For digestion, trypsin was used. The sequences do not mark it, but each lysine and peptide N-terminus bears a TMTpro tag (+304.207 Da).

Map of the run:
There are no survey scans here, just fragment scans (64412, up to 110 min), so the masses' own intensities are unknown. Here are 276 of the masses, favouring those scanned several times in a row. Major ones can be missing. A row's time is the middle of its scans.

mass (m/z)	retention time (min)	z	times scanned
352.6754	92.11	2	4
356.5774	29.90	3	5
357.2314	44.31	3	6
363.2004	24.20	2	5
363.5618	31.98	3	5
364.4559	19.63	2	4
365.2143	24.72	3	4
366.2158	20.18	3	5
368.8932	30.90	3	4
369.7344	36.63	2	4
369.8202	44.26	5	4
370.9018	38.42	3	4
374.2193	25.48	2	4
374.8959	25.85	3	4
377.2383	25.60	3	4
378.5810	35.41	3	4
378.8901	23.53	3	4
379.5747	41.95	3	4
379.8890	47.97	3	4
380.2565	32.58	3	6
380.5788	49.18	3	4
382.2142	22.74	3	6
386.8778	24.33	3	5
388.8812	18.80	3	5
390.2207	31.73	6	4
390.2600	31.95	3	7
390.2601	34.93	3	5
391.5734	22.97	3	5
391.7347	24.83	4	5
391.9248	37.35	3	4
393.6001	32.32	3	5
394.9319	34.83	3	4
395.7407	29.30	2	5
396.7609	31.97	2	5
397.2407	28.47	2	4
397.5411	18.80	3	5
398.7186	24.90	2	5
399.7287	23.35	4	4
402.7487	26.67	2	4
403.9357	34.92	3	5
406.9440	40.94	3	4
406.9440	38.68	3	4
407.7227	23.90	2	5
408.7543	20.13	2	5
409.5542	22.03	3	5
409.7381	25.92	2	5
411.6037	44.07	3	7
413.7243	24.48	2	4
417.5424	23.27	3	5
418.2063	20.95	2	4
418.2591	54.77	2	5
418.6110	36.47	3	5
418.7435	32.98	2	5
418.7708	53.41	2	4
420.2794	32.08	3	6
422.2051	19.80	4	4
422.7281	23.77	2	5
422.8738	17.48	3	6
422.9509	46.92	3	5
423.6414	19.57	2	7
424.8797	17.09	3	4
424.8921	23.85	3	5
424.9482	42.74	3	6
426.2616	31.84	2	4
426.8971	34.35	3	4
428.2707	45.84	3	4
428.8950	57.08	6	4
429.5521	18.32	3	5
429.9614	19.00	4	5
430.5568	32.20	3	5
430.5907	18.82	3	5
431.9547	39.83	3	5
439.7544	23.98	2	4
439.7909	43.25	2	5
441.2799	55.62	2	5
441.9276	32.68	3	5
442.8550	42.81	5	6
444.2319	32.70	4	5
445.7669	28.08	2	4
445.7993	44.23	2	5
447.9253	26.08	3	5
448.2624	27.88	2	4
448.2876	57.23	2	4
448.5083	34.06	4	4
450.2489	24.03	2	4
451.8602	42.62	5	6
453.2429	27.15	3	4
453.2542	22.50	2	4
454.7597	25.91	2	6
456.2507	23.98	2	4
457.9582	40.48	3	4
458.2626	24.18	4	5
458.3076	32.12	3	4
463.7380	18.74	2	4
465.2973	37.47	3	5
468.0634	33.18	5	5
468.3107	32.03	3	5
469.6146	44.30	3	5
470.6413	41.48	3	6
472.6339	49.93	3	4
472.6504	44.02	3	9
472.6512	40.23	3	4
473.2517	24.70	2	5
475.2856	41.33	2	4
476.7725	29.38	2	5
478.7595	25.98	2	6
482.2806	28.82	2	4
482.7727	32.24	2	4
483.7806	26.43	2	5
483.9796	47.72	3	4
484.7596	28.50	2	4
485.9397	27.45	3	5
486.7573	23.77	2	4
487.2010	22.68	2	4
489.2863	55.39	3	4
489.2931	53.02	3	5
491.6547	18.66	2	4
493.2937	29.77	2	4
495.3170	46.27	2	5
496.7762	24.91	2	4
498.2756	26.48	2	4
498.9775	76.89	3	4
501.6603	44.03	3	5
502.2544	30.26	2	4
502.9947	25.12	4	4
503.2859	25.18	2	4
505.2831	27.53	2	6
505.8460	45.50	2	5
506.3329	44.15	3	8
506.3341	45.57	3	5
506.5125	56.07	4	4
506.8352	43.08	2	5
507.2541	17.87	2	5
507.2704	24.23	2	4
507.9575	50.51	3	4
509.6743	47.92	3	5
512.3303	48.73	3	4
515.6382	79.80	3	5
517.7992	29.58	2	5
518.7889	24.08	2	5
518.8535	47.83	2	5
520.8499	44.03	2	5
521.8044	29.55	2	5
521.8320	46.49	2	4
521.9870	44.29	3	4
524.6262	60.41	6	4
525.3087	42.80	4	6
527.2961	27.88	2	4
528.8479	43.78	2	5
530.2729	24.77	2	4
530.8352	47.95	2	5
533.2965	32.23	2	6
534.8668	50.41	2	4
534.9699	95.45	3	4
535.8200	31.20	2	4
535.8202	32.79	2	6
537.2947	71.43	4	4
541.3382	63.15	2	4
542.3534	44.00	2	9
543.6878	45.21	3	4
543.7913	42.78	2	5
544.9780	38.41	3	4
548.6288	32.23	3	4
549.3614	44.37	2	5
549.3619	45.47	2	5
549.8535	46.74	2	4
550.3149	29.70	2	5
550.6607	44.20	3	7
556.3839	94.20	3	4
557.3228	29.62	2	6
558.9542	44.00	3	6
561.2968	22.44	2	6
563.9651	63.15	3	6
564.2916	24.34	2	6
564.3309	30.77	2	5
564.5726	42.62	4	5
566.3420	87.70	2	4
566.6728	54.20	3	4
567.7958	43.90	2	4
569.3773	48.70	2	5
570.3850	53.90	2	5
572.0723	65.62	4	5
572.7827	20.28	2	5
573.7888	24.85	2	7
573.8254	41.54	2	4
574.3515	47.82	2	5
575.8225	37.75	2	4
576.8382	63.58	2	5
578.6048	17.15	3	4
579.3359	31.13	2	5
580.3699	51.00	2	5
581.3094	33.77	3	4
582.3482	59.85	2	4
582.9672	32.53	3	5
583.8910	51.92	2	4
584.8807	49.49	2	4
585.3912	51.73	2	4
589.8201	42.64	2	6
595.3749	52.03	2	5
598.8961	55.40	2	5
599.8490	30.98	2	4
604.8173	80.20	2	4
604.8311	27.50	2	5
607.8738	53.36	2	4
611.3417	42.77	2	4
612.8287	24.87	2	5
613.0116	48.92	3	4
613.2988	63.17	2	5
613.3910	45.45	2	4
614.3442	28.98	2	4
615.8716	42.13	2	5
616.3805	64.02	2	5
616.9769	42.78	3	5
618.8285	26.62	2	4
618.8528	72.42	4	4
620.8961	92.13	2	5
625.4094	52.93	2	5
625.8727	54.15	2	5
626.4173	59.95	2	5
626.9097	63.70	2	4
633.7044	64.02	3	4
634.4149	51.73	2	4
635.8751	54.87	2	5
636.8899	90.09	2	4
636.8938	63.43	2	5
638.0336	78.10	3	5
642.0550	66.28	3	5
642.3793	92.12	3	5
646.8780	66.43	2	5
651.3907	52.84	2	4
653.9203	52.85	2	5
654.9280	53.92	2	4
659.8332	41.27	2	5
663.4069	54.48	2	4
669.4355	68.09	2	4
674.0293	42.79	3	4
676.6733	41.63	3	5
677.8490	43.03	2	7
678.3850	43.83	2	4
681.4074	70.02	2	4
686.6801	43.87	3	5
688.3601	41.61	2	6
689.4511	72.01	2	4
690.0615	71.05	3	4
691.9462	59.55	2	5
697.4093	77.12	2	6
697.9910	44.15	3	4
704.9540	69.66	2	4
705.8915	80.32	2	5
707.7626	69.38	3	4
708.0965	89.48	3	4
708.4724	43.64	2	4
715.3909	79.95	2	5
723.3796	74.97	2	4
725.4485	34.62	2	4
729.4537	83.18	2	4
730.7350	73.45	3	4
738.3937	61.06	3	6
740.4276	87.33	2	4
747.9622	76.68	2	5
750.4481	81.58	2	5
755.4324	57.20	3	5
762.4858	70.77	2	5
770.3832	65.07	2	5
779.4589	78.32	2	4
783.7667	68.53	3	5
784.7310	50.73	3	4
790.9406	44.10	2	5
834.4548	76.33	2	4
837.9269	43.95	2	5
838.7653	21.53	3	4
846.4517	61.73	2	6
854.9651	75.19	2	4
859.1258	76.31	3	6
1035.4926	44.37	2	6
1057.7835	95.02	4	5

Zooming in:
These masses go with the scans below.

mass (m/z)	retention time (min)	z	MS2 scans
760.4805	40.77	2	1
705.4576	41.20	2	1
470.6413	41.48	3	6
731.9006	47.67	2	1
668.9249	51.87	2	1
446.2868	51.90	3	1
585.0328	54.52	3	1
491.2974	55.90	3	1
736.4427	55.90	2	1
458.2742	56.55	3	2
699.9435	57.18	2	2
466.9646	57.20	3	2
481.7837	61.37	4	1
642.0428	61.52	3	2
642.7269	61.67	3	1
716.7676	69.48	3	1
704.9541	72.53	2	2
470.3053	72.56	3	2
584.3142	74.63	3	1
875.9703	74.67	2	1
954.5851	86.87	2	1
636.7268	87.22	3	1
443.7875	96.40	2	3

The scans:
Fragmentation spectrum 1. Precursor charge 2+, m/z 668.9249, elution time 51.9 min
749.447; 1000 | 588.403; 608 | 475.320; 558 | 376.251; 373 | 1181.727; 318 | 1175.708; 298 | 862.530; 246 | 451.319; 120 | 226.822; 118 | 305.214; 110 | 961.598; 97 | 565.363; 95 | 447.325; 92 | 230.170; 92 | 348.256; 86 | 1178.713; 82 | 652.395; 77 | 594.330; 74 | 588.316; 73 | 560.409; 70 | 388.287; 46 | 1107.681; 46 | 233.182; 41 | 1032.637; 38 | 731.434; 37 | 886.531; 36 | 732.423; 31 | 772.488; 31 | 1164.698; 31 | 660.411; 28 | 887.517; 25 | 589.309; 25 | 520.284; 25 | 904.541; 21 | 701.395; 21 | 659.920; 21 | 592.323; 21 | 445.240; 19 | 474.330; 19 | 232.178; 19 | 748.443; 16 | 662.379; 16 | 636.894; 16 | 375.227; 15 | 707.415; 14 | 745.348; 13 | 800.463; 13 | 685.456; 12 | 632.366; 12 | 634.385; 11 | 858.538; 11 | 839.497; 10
What each peak is: {"749.45": "y(4)", "588.40": "b(3)", "475.32": "b(2)", "376.25": "b(1)", "862.53": "y(5)", "451.32": "y(1)", "305.21": "whole tag", "961.60": "y(6)", "565.36": "y(2)", "447.33": "a(2)", "348.26": "a(1)", "652.40": "y(3)", "560.41": "a(3)", "731.43": "y(4)-H2O", "886.53": "b(6)", "732.42": "y(4)-NH3", "772.49": "b(5)", "660.41": "precursor-NH3^2", "659.92": "precursor-H2O^2", "375.23": "y(4)^2", "685.46": "b(4)", "634.39": "y(3)-H2O", "858.54": "a(6)"}
Peptide call: AVLPSNK (confidence 0.99)

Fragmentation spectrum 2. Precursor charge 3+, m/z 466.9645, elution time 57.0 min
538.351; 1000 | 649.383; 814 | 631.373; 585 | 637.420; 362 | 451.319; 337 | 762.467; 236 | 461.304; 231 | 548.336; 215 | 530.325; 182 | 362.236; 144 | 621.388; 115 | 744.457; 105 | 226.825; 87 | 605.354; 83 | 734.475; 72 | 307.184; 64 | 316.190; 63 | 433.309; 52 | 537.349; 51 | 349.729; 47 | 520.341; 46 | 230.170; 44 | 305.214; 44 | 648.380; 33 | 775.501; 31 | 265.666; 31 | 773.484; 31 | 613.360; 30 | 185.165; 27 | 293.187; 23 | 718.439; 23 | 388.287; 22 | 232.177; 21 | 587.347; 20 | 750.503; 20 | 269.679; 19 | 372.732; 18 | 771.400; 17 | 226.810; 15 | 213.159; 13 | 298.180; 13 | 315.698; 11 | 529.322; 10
What each peak is: {"538.35": "y(2)", "649.38": "b(4)", "631.37": "b(4)-H2O", "637.42": "y(3)", "451.32": "y(1)", "762.47": "b(5)", "461.30": "b(2)", "548.34": "b(3)", "530.33": "b(3)-H2O", "362.24": "b(1)", "621.39": "a(4)", "744.46": "b(5)-H2O", "734.48": "a(5)", "433.31": "a(2)", "520.34": "a(3)", "305.21": "whole tag", "185.17": "IV-CO internal", "750.50": "y(4)", "269.68": "y(2)^2", "213.16": "IV internal"}
Peptide call: GVSTIVSK (confidence 0.99)

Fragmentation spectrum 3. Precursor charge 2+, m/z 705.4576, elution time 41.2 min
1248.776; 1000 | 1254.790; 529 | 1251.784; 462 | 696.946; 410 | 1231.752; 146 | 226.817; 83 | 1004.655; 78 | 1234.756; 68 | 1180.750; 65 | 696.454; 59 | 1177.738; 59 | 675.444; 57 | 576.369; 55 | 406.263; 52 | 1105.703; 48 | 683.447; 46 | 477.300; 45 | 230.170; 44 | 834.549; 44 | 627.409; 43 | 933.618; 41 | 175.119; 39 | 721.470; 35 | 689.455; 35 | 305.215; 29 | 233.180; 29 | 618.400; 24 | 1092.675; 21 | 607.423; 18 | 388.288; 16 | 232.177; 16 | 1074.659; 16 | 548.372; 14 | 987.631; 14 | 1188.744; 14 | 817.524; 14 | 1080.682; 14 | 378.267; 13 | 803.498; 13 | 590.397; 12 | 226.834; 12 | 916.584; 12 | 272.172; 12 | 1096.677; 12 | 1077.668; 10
What each peak is: {"696.95": "precursor-NH3^2", "1004.66": "y(6)", "696.45": "precursor-H2O^2", "576.37": "b(3)", "406.26": "b(1)", "477.30": "b(2)", "834.55": "y(4)", "933.62": "y(5)", "175.12": "y(1)", "721.47": "y(3)", "689.46": "b(4)", "305.22": "whole tag", "618.40": "b(6)^2", "607.42": "y(2)", "548.37": "a(3)", "987.63": "y(6)-NH3", "817.52": "y(4)-NH3", "378.27": "a(1)", "803.50": "b(5)", "590.40": "y(2)-NH3", "916.58": "y(5)-NH3"}
Peptide call: TAVINKR (confidence 0.99)

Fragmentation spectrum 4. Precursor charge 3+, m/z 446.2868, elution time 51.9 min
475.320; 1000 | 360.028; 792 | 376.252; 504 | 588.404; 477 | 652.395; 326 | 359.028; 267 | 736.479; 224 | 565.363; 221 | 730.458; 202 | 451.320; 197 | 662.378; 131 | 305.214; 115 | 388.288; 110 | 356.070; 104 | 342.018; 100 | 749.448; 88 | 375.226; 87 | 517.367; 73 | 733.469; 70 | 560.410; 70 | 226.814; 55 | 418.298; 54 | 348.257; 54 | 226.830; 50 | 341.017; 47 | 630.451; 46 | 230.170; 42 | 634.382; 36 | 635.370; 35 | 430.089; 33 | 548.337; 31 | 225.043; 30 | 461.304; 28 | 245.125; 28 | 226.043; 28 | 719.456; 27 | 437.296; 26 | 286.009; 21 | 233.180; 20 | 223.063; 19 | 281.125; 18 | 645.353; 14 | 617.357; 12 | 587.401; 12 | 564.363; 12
The same neutral mass as scan 1, at another charge and at about the same time. Recurring here: scan 1's b(1), b(2), b(3), y(1), y(2), y(3), y(4) and y(4)^2.
What each peak is: {"475.32": "b(2)", "376.25": "b(1)", "588.40": "b(3)", "652.40": "y(3)", "565.36": "y(2)", "451.32": "y(1)", "305.21": "whole tag", "749.45": "y(4)", "375.23": "y(4)^2", "560.41": "a(3)", "348.26": "a(1)", "634.38": "y(3)-H2O", "635.37": "y(3)-NH3", "548.34": "y(2)-NH3"}
Peptide call: AVLPSNK (confidence 0.99)

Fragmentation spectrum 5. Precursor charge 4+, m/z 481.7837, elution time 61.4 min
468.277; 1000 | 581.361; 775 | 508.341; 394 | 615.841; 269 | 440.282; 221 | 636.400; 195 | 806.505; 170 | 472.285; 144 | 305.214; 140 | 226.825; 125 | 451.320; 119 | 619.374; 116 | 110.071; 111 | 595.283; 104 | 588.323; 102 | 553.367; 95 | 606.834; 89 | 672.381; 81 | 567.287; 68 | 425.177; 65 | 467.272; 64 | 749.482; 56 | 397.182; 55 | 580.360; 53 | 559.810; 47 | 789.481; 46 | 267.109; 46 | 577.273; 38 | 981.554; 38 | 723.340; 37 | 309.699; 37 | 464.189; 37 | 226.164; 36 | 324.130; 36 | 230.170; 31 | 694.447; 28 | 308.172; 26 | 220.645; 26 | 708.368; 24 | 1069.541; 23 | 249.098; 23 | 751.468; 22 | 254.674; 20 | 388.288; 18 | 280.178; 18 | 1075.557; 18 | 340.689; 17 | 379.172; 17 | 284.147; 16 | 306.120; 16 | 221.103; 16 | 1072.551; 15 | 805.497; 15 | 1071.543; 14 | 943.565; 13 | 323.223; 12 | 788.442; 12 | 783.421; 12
What each peak is: {"468.28": "b(1)", "581.36": "b(2)", "508.34": "y(2)", "615.84": "y(9)^2", "440.28": "a(1)", "636.40": "y(3)", "806.51": "y(5)", "472.29": "y(6)^2", "305.21": "whole tag", "451.32": "y(1)", "619.37": "y(3)-NH3", "110.07": "immonium H", "588.32": "b(8)^2", "553.37": "a(2)", "606.83": "y(9)-H2O^2", "672.38": "y(10)^2", "425.18": "GTEH internal", "749.48": "y(4)", "559.81": "b(7)^2", "789.48": "y(5)-NH3", "267.11": "EH internal", "981.55": "b(6)", "226.16": "y(1)^2", "324.13": "EHG internal", "694.45": "b(3)", "308.17": "HGI internal", "249.10": "EH-H2O internal", "751.47": "b(4)", "254.67": "y(2)^2", "306.12": "EHG-H2O internal", "943.57": "y(6)"}
Peptide call: YLLGTEHGIQGK (confidence 0.99)

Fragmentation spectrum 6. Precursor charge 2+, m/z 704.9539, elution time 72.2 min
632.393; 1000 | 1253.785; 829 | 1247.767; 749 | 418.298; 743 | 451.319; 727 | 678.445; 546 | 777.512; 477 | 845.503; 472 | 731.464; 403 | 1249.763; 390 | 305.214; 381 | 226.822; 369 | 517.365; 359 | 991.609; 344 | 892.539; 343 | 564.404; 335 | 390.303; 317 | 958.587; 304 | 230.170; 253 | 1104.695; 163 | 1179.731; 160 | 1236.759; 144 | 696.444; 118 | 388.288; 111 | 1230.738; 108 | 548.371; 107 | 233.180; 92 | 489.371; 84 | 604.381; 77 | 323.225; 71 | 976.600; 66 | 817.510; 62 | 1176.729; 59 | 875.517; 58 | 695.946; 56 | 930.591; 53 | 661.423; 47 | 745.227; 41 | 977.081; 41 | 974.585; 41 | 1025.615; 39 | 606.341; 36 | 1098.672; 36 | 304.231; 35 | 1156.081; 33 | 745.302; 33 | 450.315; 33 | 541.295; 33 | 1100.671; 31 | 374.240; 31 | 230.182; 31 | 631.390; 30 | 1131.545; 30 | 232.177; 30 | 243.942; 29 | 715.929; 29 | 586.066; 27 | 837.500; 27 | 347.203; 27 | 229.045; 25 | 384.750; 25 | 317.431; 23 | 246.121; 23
What each peak is: {"632.39": "b(3)", "418.30": "b(1)", "451.32": "y(1)", "678.45": "y(3)", "777.51": "y(4)", "845.50": "b(5)", "731.46": "b(4)", "305.21": "whole tag", "517.37": "b(2)", "991.61": "y(6)", "892.54": "y(5)", "564.40": "y(2)", "390.30": "a(1)", "958.59": "b(6)", "696.44": "precursor-NH3^2", "489.37": "a(2)", "817.51": "a(5)", "875.52": "y(5)-NH3", "695.95": "precursor-H2O^2", "930.59": "a(6)", "661.42": "y(3)-NH3", "974.59": "y(6)-NH3"}
Peptide call: LVDVNLK (confidence 0.99)

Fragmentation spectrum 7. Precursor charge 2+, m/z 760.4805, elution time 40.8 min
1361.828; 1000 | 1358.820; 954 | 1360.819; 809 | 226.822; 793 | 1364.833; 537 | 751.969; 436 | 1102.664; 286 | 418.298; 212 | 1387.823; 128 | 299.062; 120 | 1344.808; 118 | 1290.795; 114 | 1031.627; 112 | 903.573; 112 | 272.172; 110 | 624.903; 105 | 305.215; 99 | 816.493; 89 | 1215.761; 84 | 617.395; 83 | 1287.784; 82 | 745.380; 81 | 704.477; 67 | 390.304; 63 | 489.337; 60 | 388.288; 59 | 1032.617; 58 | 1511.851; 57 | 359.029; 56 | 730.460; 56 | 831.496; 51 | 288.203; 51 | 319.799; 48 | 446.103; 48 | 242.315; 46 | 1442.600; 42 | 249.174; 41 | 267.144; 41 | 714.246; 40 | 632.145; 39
What each peak is: {"751.97": "precursor-NH3^2", "1102.66": "y(7)", "418.30": "b(1)", "1031.63": "y(6)", "903.57": "y(5)", "272.17": "y(2)", "624.90": "b(6)^2", "305.22": "whole tag", "816.49": "b(5)", "617.40": "b(3)", "704.48": "y(3)", "390.30": "a(1)", "489.34": "b(2)"}
Peptide call: LAQAQKPR (confidence 0.99)

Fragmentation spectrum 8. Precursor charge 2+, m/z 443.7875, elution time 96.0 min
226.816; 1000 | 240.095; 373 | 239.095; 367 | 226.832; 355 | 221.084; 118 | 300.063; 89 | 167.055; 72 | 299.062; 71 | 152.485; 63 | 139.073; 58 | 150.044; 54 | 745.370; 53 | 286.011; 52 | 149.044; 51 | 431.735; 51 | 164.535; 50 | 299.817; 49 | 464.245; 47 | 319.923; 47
What each peak is: none
Peptide call: unassigned

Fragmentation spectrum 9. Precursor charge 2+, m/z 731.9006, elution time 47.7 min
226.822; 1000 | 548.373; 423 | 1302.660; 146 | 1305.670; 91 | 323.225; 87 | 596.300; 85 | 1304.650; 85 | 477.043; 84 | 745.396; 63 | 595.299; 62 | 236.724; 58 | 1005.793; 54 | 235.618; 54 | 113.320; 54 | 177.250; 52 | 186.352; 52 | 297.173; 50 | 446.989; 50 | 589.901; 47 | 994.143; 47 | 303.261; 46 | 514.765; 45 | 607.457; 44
What each peak is: none
Peptide call: unidentified

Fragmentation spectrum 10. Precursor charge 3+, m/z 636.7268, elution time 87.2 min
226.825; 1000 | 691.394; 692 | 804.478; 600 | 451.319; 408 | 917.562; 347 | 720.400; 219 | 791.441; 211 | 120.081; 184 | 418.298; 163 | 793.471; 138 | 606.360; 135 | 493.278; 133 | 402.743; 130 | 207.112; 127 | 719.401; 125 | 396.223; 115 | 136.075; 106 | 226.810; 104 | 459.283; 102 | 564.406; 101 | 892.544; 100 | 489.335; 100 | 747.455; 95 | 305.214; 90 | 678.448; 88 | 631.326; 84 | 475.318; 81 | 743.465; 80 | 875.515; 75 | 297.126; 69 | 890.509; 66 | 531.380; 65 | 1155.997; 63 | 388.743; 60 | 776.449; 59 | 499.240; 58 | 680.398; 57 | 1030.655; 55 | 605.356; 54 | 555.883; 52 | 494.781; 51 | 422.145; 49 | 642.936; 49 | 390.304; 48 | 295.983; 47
What each peak is: {"691.39": "b(4)", "804.48": "b(5)", "451.32": "y(1)", "917.56": "b(6)", "793.47": "y(4)", "564.41": "y(2)", "892.54": "y(5)", "305.21": "whole tag", "678.45": "y(3)", "475.32": "b(2)", "875.52": "y(5)-NH3", "776.45": "y(4)-NH3"}
Peptide call: GITDILVVDNLK (confidence 0.98)

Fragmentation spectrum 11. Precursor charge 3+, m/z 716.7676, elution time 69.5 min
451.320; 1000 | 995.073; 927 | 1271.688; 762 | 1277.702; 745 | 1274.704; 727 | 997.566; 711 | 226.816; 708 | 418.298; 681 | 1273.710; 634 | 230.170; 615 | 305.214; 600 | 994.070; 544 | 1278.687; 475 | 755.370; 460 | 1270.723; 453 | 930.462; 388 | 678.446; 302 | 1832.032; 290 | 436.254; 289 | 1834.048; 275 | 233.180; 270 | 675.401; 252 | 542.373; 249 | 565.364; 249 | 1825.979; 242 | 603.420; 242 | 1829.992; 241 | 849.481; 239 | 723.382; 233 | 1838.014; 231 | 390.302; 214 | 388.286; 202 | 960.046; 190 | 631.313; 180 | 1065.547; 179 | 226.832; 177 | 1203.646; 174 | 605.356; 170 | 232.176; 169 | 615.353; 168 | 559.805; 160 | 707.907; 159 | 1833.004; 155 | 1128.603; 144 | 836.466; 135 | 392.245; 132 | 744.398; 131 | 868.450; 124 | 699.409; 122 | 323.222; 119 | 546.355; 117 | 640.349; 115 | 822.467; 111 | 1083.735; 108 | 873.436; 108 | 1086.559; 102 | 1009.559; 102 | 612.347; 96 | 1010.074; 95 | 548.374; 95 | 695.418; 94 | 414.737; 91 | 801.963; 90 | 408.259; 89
What each peak is: {"451.32": "y(1)", "418.30": "b(1)", "305.21": "whole tag", "675.40": "b(3)", "542.37": "y(4)^2", "849.48": "b(9)^2", "390.30": "a(1)", "1065.55": "b(6)", "546.36": "b(2)", "822.47": "b(4)", "1083.74": "y(4)", "801.96": "y(8)^2"}
Peptide call: LQEFQDSLKK (confidence 0.95)
Likely also present: DTTTIIDGVGEEAAIQGR (3+), giving y(6) 615.35, b(4) 723.38, y(7) 744.40, b(5) 836.47, y(8) 873.44, y(9) 930.46, y(11) 1086.56

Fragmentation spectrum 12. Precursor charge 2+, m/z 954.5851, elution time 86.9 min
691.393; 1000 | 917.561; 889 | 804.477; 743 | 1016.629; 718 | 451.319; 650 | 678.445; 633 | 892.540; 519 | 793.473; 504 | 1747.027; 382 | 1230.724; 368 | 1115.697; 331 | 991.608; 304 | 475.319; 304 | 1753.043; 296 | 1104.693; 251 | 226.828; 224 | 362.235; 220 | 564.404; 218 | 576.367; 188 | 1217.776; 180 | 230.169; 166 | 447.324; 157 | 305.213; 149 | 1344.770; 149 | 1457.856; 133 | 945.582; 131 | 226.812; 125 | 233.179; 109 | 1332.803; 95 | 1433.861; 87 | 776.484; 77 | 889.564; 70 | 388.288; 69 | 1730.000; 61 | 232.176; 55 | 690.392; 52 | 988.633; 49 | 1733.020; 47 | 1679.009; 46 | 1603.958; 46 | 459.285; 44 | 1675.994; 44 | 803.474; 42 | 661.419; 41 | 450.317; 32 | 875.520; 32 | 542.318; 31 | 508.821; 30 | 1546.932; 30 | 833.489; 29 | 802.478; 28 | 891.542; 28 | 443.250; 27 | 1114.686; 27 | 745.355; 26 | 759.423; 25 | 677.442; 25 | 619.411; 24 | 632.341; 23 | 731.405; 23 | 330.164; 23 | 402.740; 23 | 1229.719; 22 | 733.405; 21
The same neutral mass as scan 10, in a different charge state and at about the same time. The peaks in common include that scan's b(4), b(5), b(6), y(1), y(2), y(3), y(4) and y(5).
What each peak is: {"691.39": "b(4)", "917.56": "b(6)", "804.48": "b(5)", "1016.63": "b(7)", "451.32": "y(1)", "678.45": "y(3)", "892.54": "y(5)", "793.47": "y(4)", "1230.72": "b(9)", "1115.70": "b(8)", "991.61": "y(6)", "475.32": "b(2)", "1104.69": "y(7)", "362.24": "b(1)", "564.40": "y(2)", "576.37": "b(3)", "1217.78": "y(8)", "447.32": "a(2)", "305.21": "whole tag", "1344.77": "b(10)", "1457.86": "b(11)", "945.58": "precursor-H2O^2", "1332.80": "y(9)", "1433.86": "y(10)", "776.48": "a(5)", "889.56": "a(6)", "988.63": "a(7)", "661.42": "y(3)-NH3", "875.52": "y(5)-NH3", "1546.93": "y(11)", "443.25": "ITDI internal", "330.16": "ITD internal"}
Peptide call: GITDILVVDNLK (confidence 0.99)

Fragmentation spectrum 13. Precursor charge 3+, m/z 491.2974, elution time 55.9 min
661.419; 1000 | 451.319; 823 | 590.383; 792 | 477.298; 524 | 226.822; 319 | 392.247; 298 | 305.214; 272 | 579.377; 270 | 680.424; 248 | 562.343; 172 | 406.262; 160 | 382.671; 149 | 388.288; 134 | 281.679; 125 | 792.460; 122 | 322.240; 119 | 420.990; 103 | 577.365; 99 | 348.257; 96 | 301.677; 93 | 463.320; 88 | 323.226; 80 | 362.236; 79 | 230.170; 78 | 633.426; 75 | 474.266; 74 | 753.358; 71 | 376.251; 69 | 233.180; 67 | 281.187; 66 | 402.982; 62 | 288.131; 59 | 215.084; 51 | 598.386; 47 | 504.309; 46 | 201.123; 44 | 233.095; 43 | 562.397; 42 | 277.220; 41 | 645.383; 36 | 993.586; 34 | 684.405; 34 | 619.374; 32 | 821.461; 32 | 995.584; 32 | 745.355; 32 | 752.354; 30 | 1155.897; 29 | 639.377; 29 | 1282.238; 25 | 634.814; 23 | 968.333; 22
What each peak is: {"661.42": "b(4)", "451.32": "y(1)", "590.38": "b(3)", "477.30": "b(2)", "305.21": "whole tag", "579.38": "y(2)", "680.42": "y(3)", "406.26": "b(1)", "281.68": "y(2)-NH3^2", "792.46": "b(5)", "633.43": "a(4)", "215.08": "MT-H2O internal", "233.10": "MT internal", "995.58": "y(6)"}
Peptide call: TALAMTQK (confidence 0.99)

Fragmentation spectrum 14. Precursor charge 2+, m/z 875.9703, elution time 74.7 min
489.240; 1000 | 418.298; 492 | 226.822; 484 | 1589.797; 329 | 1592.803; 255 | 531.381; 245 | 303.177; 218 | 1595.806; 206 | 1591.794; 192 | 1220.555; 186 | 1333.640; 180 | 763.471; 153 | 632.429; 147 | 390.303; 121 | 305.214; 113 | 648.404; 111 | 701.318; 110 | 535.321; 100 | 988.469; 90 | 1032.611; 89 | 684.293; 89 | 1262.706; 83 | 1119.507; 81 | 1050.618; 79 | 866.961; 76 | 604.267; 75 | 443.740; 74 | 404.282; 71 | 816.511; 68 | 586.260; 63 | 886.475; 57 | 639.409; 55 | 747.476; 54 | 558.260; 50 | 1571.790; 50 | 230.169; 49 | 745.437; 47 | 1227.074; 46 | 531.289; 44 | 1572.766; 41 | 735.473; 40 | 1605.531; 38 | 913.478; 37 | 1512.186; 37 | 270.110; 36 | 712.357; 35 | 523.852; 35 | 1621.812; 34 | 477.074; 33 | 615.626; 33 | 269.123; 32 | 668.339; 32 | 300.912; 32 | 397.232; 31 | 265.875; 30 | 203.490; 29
What each peak is: {"489.24": "y(4)", "418.30": "b(1)", "531.38": "b(2)", "303.18": "y(2)", "1220.56": "y(11)", "1333.64": "y(12)", "763.47": "b(4)", "632.43": "b(3)", "390.30": "a(1)", "305.21": "whole tag", "701.32": "y(6)", "988.47": "y(9)", "1032.61": "b(7)-H2O", "684.29": "y(6)-NH3", "1262.71": "b(9)", "1119.51": "y(10)", "1050.62": "b(7)", "866.96": "precursor-H2O^2", "604.27": "y(5)", "586.26": "y(5)-H2O", "735.47": "a(4)", "270.11": "PN[Deamidated]G internal"}
Peptide call: LITMISSPN[Deamidated]GEQR (confidence 0.50); else LITMLSSPN[Deamidated]GEQR (confidence 0.50)
Mass alone cannot separate the I and L versions.

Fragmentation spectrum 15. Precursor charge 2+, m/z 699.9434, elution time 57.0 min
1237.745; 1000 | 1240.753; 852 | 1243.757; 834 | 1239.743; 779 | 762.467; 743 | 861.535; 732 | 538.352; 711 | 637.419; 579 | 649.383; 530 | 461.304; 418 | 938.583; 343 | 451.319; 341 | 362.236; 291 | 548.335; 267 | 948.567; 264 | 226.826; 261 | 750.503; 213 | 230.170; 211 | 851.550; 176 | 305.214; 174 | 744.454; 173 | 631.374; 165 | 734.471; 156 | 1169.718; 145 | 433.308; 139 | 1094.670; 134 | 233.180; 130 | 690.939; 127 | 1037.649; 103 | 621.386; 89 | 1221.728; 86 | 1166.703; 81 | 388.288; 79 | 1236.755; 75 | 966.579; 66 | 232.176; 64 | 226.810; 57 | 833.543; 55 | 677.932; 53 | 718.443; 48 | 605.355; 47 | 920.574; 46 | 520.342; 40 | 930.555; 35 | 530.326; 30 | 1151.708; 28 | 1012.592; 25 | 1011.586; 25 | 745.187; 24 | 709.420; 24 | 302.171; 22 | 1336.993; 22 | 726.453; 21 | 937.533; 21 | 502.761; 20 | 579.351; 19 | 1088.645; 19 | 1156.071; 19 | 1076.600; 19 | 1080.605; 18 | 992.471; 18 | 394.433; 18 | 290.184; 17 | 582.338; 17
The same neutral mass as scan 2, in a different charge state and at about the same time. The peaks in common include that scan's b(2), b(3), b(4), b(5), y(1), y(2), y(3) and y(4).
What each peak is: {"762.47": "b(5)", "861.54": "b(6)", "538.35": "y(2)", "637.42": "y(3)", "649.38": "b(4)", "461.30": "b(2)", "938.58": "y(6)", "451.32": "y(1)", "362.24": "b(1)", "548.34": "b(3)", "948.57": "b(7)", "750.50": "y(4)", "851.55": "y(5)", "305.21": "whole tag", "744.45": "b(5)-H2O", "631.37": "b(4)-H2O", "734.47": "a(5)", "433.31": "a(2)", "690.94": "precursor-H2O^2", "1037.65": "y(7)", "621.39": "a(4)", "833.54": "y(5)-H2O", "920.57": "y(6)-H2O", "520.34": "a(3)", "930.56": "b(7)-H2O", "530.33": "b(3)-H2O", "302.17": "STI internal"}
Peptide call: GVSTIVSK (confidence 0.99)

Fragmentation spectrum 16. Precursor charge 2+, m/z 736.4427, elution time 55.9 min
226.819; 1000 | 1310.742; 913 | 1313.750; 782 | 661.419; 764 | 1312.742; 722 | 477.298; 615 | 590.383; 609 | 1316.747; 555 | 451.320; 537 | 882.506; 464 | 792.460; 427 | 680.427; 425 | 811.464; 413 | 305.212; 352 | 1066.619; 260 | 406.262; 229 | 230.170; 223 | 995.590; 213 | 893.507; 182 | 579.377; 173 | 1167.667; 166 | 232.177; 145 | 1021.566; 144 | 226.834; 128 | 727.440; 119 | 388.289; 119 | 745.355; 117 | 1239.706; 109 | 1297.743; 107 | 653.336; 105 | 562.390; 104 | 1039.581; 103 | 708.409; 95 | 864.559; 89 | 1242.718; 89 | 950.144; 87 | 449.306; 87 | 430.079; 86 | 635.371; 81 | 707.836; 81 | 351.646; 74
Same neutral mass as scan 13, at another charge and at about the same time. Recurring here: that scan's b(2), b(3), b(4), b(5), y(1), y(2), y(3) and y(6).
What each peak is: {"661.42": "b(4)", "477.30": "b(2)", "590.38": "b(3)", "451.32": "y(1)", "882.51": "y(5)", "792.46": "b(5)", "680.43": "y(3)", "811.46": "y(4)", "305.21": "whole tag", "1066.62": "y(7)", "406.26": "b(1)", "995.59": "y(6)", "893.51": "b(6)", "579.38": "y(2)", "1021.57": "b(7)", "727.44": "precursor-H2O^2", "562.39": "a(3)", "449.31": "a(2)"}
Peptide call: TALAMTQK (confidence 0.99)

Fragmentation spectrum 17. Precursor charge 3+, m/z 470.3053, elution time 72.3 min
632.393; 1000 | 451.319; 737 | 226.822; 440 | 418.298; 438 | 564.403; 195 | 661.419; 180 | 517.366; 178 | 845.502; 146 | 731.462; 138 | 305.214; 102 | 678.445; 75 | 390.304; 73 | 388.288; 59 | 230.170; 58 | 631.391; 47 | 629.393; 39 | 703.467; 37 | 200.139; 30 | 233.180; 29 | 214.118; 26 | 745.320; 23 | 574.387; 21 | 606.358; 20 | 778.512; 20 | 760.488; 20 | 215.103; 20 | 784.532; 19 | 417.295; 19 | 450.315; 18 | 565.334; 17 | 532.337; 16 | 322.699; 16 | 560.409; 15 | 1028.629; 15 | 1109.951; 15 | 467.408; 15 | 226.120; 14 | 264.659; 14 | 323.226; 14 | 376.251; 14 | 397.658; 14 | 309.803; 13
Same neutral mass as scan 6, in a different charge state and at about the same time. Recurring here: scan 6's b(1), b(2), b(3), b(4), b(5), y(1), y(2) and y(3).
What each peak is: {"632.39": "b(3)", "451.32": "y(1)", "418.30": "b(1)", "564.40": "y(2)", "661.42": "y(3)-NH3", "517.37": "b(2)", "845.50": "b(5)", "731.46": "b(4)", "305.21": "whole tag", "678.45": "y(3)", "390.30": "a(1)", "703.47": "a(4)", "214.12": "VN internal", "760.49": "y(4)-NH3", "215.10": "VD internal"}
Peptide call: LVDVNLK (confidence 0.98)

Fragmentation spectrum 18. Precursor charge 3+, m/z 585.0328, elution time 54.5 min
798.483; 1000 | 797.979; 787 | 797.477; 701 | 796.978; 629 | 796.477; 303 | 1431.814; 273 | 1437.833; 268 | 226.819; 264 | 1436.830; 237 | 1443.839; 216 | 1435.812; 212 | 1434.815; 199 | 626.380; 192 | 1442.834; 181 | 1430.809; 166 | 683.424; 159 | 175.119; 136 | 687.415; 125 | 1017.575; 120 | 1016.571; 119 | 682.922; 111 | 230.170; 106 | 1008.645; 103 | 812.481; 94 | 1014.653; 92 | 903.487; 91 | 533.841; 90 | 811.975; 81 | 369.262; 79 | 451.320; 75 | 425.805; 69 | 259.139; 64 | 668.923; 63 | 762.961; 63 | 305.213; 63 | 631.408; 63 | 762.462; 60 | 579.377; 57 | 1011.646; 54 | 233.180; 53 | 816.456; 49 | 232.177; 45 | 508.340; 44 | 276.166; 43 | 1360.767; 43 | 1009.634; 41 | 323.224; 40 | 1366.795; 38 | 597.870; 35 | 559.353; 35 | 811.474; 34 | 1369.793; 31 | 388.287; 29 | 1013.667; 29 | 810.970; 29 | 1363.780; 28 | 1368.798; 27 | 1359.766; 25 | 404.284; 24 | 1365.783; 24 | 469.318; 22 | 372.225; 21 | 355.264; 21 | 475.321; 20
What each peak is: {"626.38": "b(6)^2", "683.42": "b(7)^2+i", "175.12": "y(1)", "687.42": "y(6)", "1017.58": "y(9)+i", "1016.57": "y(9)", "682.92": "b(7)^2", "903.49": "y(8)", "533.84": "b(4)^2", "369.26": "b(1)^2", "425.81": "b(2)^2", "259.14": "y(2)-NH3", "305.21": "whole tag", "816.46": "y(7)", "276.17": "y(2)", "597.87": "b(5)^2", "559.35": "y(5)", "469.32": "b(3)^2", "372.23": "y(3)-NH3"}
Peptide call: KLSEQGLITR (confidence 0.90)

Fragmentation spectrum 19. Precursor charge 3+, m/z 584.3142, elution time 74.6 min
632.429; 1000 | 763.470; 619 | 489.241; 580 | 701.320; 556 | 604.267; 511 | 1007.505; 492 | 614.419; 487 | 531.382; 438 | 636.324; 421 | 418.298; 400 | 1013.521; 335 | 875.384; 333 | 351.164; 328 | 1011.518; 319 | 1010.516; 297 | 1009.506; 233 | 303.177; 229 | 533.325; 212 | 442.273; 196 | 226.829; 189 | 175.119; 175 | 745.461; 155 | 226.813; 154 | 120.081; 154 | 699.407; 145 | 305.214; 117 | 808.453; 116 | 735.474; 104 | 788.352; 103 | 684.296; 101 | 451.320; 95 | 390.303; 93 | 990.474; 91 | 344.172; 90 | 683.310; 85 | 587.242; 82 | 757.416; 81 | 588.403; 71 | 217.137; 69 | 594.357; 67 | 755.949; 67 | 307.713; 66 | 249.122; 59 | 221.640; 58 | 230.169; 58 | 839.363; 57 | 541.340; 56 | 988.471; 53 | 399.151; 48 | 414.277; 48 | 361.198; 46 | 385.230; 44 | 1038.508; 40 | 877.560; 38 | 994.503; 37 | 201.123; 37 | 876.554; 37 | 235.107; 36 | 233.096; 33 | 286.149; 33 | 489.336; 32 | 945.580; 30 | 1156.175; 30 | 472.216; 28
What each peak is: {"632.43": "b(3)", "763.47": "b(4)", "489.24": "y(4)", "701.32": "y(6)", "604.27": "y(5)", "614.42": "b(3)-H2O", "531.38": "b(2)", "418.30": "b(1)", "875.38": "y(8)", "351.16": "y(6)^2", "303.18": "y(2)", "175.12": "y(1)", "745.46": "b(4)-H2O", "305.21": "whole tag", "735.47": "a(4)", "788.35": "y(7)", "684.30": "y(6)-NH3", "390.30": "a(1)", "683.31": "y(6)-H2O", "587.24": "y(5)-NH3", "988.47": "y(9)", "399.15": "PN[Deamidated]GE internal", "877.56": "b(5)+i", "201.12": "IS internal", "876.55": "b(5)", "233.10": "TM internal", "286.15": "y(2)-NH3", "945.58": "b(6)-H2O", "472.22": "y(4)-NH3"}
Peptide call: LITMISSPN[Deamidated]GEQR (confidence 0.50); else LITMLSSPN[Deamidated]GEQR (confidence 0.50)
Mass alone cannot separate the I and L versions.

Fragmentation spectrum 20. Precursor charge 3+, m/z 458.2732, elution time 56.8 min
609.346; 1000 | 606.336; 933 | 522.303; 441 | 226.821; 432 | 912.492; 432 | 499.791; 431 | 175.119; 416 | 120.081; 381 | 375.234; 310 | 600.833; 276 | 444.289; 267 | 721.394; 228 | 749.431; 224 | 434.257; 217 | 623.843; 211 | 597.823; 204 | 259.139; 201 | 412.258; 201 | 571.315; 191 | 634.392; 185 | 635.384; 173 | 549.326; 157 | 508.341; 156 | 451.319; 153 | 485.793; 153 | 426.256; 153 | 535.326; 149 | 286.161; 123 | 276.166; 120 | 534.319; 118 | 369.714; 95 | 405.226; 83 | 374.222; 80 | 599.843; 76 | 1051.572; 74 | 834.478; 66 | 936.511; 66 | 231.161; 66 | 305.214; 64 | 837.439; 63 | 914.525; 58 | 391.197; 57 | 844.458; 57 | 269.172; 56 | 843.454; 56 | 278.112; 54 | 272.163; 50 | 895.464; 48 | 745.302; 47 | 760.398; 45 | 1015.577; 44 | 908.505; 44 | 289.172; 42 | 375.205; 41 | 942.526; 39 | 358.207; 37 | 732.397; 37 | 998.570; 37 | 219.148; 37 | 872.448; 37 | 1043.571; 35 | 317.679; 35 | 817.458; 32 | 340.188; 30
What each peak is: {"522.30": "y(4)", "912.49": "y(7)", "499.79": "b(5)^2", "175.12": "y(1)", "120.08": "immonium F", "375.23": "y(3)", "721.39": "b(3)-NH3", "749.43": "y(6)", "259.14": "y(2)-NH3", "635.38": "y(5)", "549.33": "b(6)^2", "426.26": "b(4)^2", "276.17": "y(2)", "369.71": "b(3)^2", "599.84": "b(7)^2", "834.48": "b(4)-NH3", "231.16": "b(1)^2", "305.21": "whole tag", "391.20": "YNL internal", "895.46": "y(7)-NH3", "358.21": "y(3)-NH3", "732.40": "y(6)-NH3", "998.57": "b(5)"}
Peptide call: RYNLFVTR (confidence 0.99)

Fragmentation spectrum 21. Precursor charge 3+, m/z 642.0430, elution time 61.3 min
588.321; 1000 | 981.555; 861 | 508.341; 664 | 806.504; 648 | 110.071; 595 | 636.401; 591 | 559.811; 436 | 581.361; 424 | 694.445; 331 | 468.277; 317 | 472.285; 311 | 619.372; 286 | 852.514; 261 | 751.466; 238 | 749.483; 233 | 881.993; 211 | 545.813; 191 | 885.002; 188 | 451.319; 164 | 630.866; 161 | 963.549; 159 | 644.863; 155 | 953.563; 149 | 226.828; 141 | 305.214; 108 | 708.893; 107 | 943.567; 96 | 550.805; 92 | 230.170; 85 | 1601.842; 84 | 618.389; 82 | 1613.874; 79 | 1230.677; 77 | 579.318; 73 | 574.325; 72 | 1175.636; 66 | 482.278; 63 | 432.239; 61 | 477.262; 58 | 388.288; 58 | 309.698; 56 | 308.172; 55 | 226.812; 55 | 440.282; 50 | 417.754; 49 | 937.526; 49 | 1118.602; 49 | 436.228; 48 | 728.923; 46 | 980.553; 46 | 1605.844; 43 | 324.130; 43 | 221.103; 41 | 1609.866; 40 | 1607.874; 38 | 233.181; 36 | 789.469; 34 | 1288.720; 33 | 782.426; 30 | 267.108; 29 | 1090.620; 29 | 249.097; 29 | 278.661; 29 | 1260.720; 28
Same neutral mass as scan 5, in a different charge state and at about the same time. Shared peaks include scan 5's b(8)^2, y(1), y(2), y(3), y(4), y(5), y(6) and y(6)^2.
What each peak is: {"588.32": "b(8)^2", "981.56": "b(6)", "508.34": "y(2)", "806.50": "y(5)", "110.07": "immonium H", "636.40": "y(3)", "559.81": "b(7)^2", "581.36": "b(2)", "694.45": "b(3)", "468.28": "b(1)", "472.29": "y(6)^2", "619.37": "y(3)-NH3", "852.51": "b(5)", "751.47": "b(4)", "749.48": "y(4)", "451.32": "y(1)", "963.55": "b(6)-H2O", "644.86": "b(9)^2", "953.56": "a(6)", "305.21": "whole tag", "708.89": "b(10)^2", "943.57": "y(6)", "550.81": "b(7)-H2O^2", "618.39": "y(3)-H2O", "1230.68": "y(9)", "579.32": "b(8)-H2O^2", "1175.64": "b(8)", "308.17": "HGI internal", "440.28": "a(1)", "436.23": "HGIQ internal", "728.92": "y(11)^2", "324.13": "EHG internal", "1288.72": "b(9)", "267.11": "EH internal", "249.10": "EH-H2O internal", "1260.72": "a(9)"}
Peptide call: YLLGTEHGIQGK (confidence 0.99)

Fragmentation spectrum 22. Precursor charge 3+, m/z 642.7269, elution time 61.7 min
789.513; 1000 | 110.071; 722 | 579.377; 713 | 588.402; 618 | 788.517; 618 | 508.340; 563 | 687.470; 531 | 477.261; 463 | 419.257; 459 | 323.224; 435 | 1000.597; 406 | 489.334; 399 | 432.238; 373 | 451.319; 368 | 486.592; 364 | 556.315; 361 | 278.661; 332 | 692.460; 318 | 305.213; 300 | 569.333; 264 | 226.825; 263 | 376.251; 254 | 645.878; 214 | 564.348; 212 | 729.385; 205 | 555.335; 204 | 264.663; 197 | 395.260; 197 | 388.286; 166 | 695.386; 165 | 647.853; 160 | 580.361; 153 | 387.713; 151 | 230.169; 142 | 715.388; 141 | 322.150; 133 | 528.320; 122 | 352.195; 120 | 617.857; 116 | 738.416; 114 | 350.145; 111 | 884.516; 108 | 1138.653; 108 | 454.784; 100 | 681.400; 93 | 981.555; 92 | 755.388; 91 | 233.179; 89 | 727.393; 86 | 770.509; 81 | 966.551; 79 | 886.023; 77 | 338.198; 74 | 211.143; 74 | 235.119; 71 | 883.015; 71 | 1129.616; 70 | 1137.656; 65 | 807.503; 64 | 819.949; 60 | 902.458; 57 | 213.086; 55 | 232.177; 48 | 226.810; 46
What each peak is: {"789.51": "y(5)", "110.07": "immonium H", "579.38": "y(3)", "588.40": "b(3)", "788.52": "b(5)", "508.34": "y(2)", "687.47": "b(4)", "1000.60": "b(7)", "489.33": "b(2)", "451.32": "y(1)", "692.46": "y(4)", "305.21": "whole tag", "569.33": "b(8)^2", "376.25": "b(1)", "395.26": "y(5)^2", "617.86": "b(9)^2", "350.15": "PDH internal", "1138.65": "y(8)", "770.51": "b(5)-H2O", "211.14": "PL internal", "235.12": "HP internal", "1137.66": "b(8)", "213.09": "PD internal"}
Peptide call: AIVVTPDHPLAGK (confidence 0.99)

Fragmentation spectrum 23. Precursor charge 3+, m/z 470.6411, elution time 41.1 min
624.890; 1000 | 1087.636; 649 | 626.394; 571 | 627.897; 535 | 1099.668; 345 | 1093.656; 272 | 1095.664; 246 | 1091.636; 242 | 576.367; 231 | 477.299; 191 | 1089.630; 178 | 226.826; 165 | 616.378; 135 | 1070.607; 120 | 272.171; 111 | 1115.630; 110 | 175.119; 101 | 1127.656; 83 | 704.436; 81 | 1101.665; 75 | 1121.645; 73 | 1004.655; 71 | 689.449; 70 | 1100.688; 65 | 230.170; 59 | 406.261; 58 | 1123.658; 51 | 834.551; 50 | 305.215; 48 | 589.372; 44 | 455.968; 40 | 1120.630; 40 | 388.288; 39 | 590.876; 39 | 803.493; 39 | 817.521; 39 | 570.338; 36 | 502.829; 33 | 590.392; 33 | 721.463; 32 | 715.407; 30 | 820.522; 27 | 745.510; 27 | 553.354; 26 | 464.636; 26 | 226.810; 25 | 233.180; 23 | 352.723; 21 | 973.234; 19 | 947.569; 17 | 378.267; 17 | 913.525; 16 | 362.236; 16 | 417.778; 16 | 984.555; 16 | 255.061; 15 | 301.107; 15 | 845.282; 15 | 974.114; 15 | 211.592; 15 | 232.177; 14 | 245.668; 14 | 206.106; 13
The same neutral mass as scan 3, at another charge and at about the same time. The peaks in common include scan 3's b(2), b(3), b(4), b(5), y(1), y(3), y(4) and y(6).
What each peak is: {"576.37": "b(3)", "477.30": "b(2)", "175.12": "y(1)", "704.44": "y(3)-NH3", "1004.66": "y(6)", "689.45": "b(4)", "406.26": "b(1)", "834.55": "y(4)", "305.22": "whole tag", "803.49": "b(5)", "817.52": "y(4)-NH3", "502.83": "y(6)^2", "590.39": "y(2)-NH3", "721.46": "y(3)", "464.64": "precursor-H2O^3", "352.72": "y(3)-NH3^2", "378.27": "a(1)", "417.78": "y(4)^2"}
Peptide call: TAVINKR (confidence 0.98)

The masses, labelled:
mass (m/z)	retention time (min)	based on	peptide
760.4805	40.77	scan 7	LAQAQKPR
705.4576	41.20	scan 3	TAVINKR
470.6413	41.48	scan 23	TAVINKR
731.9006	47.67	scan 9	unassigned
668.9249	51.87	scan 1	AVLPSNK
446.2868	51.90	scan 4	AVLPSNK
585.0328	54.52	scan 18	KLSEQGLITR
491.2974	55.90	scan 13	TALAMTQK
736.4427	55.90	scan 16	TALAMTQK
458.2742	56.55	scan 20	RYNLFVTR
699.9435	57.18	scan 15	GVSTIVSK
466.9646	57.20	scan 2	GVSTIVSK
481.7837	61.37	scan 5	YLLGTEHGIQGK
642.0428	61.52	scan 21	YLLGTEHGIQGK
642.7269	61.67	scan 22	AIVVTPDHPLAGK
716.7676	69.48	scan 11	LQEFQDSLKK
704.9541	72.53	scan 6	LVDVNLK
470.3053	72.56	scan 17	LVDVNLK
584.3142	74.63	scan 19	LITMISSPN[Deamidated]GEQR (I or L uncertain)
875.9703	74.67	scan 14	LITMISSPN[Deamidated]GEQR (I or L uncertain)
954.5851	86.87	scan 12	GITDILVVDNLK
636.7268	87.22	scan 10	GITDILVVDNLK
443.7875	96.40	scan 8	unassigned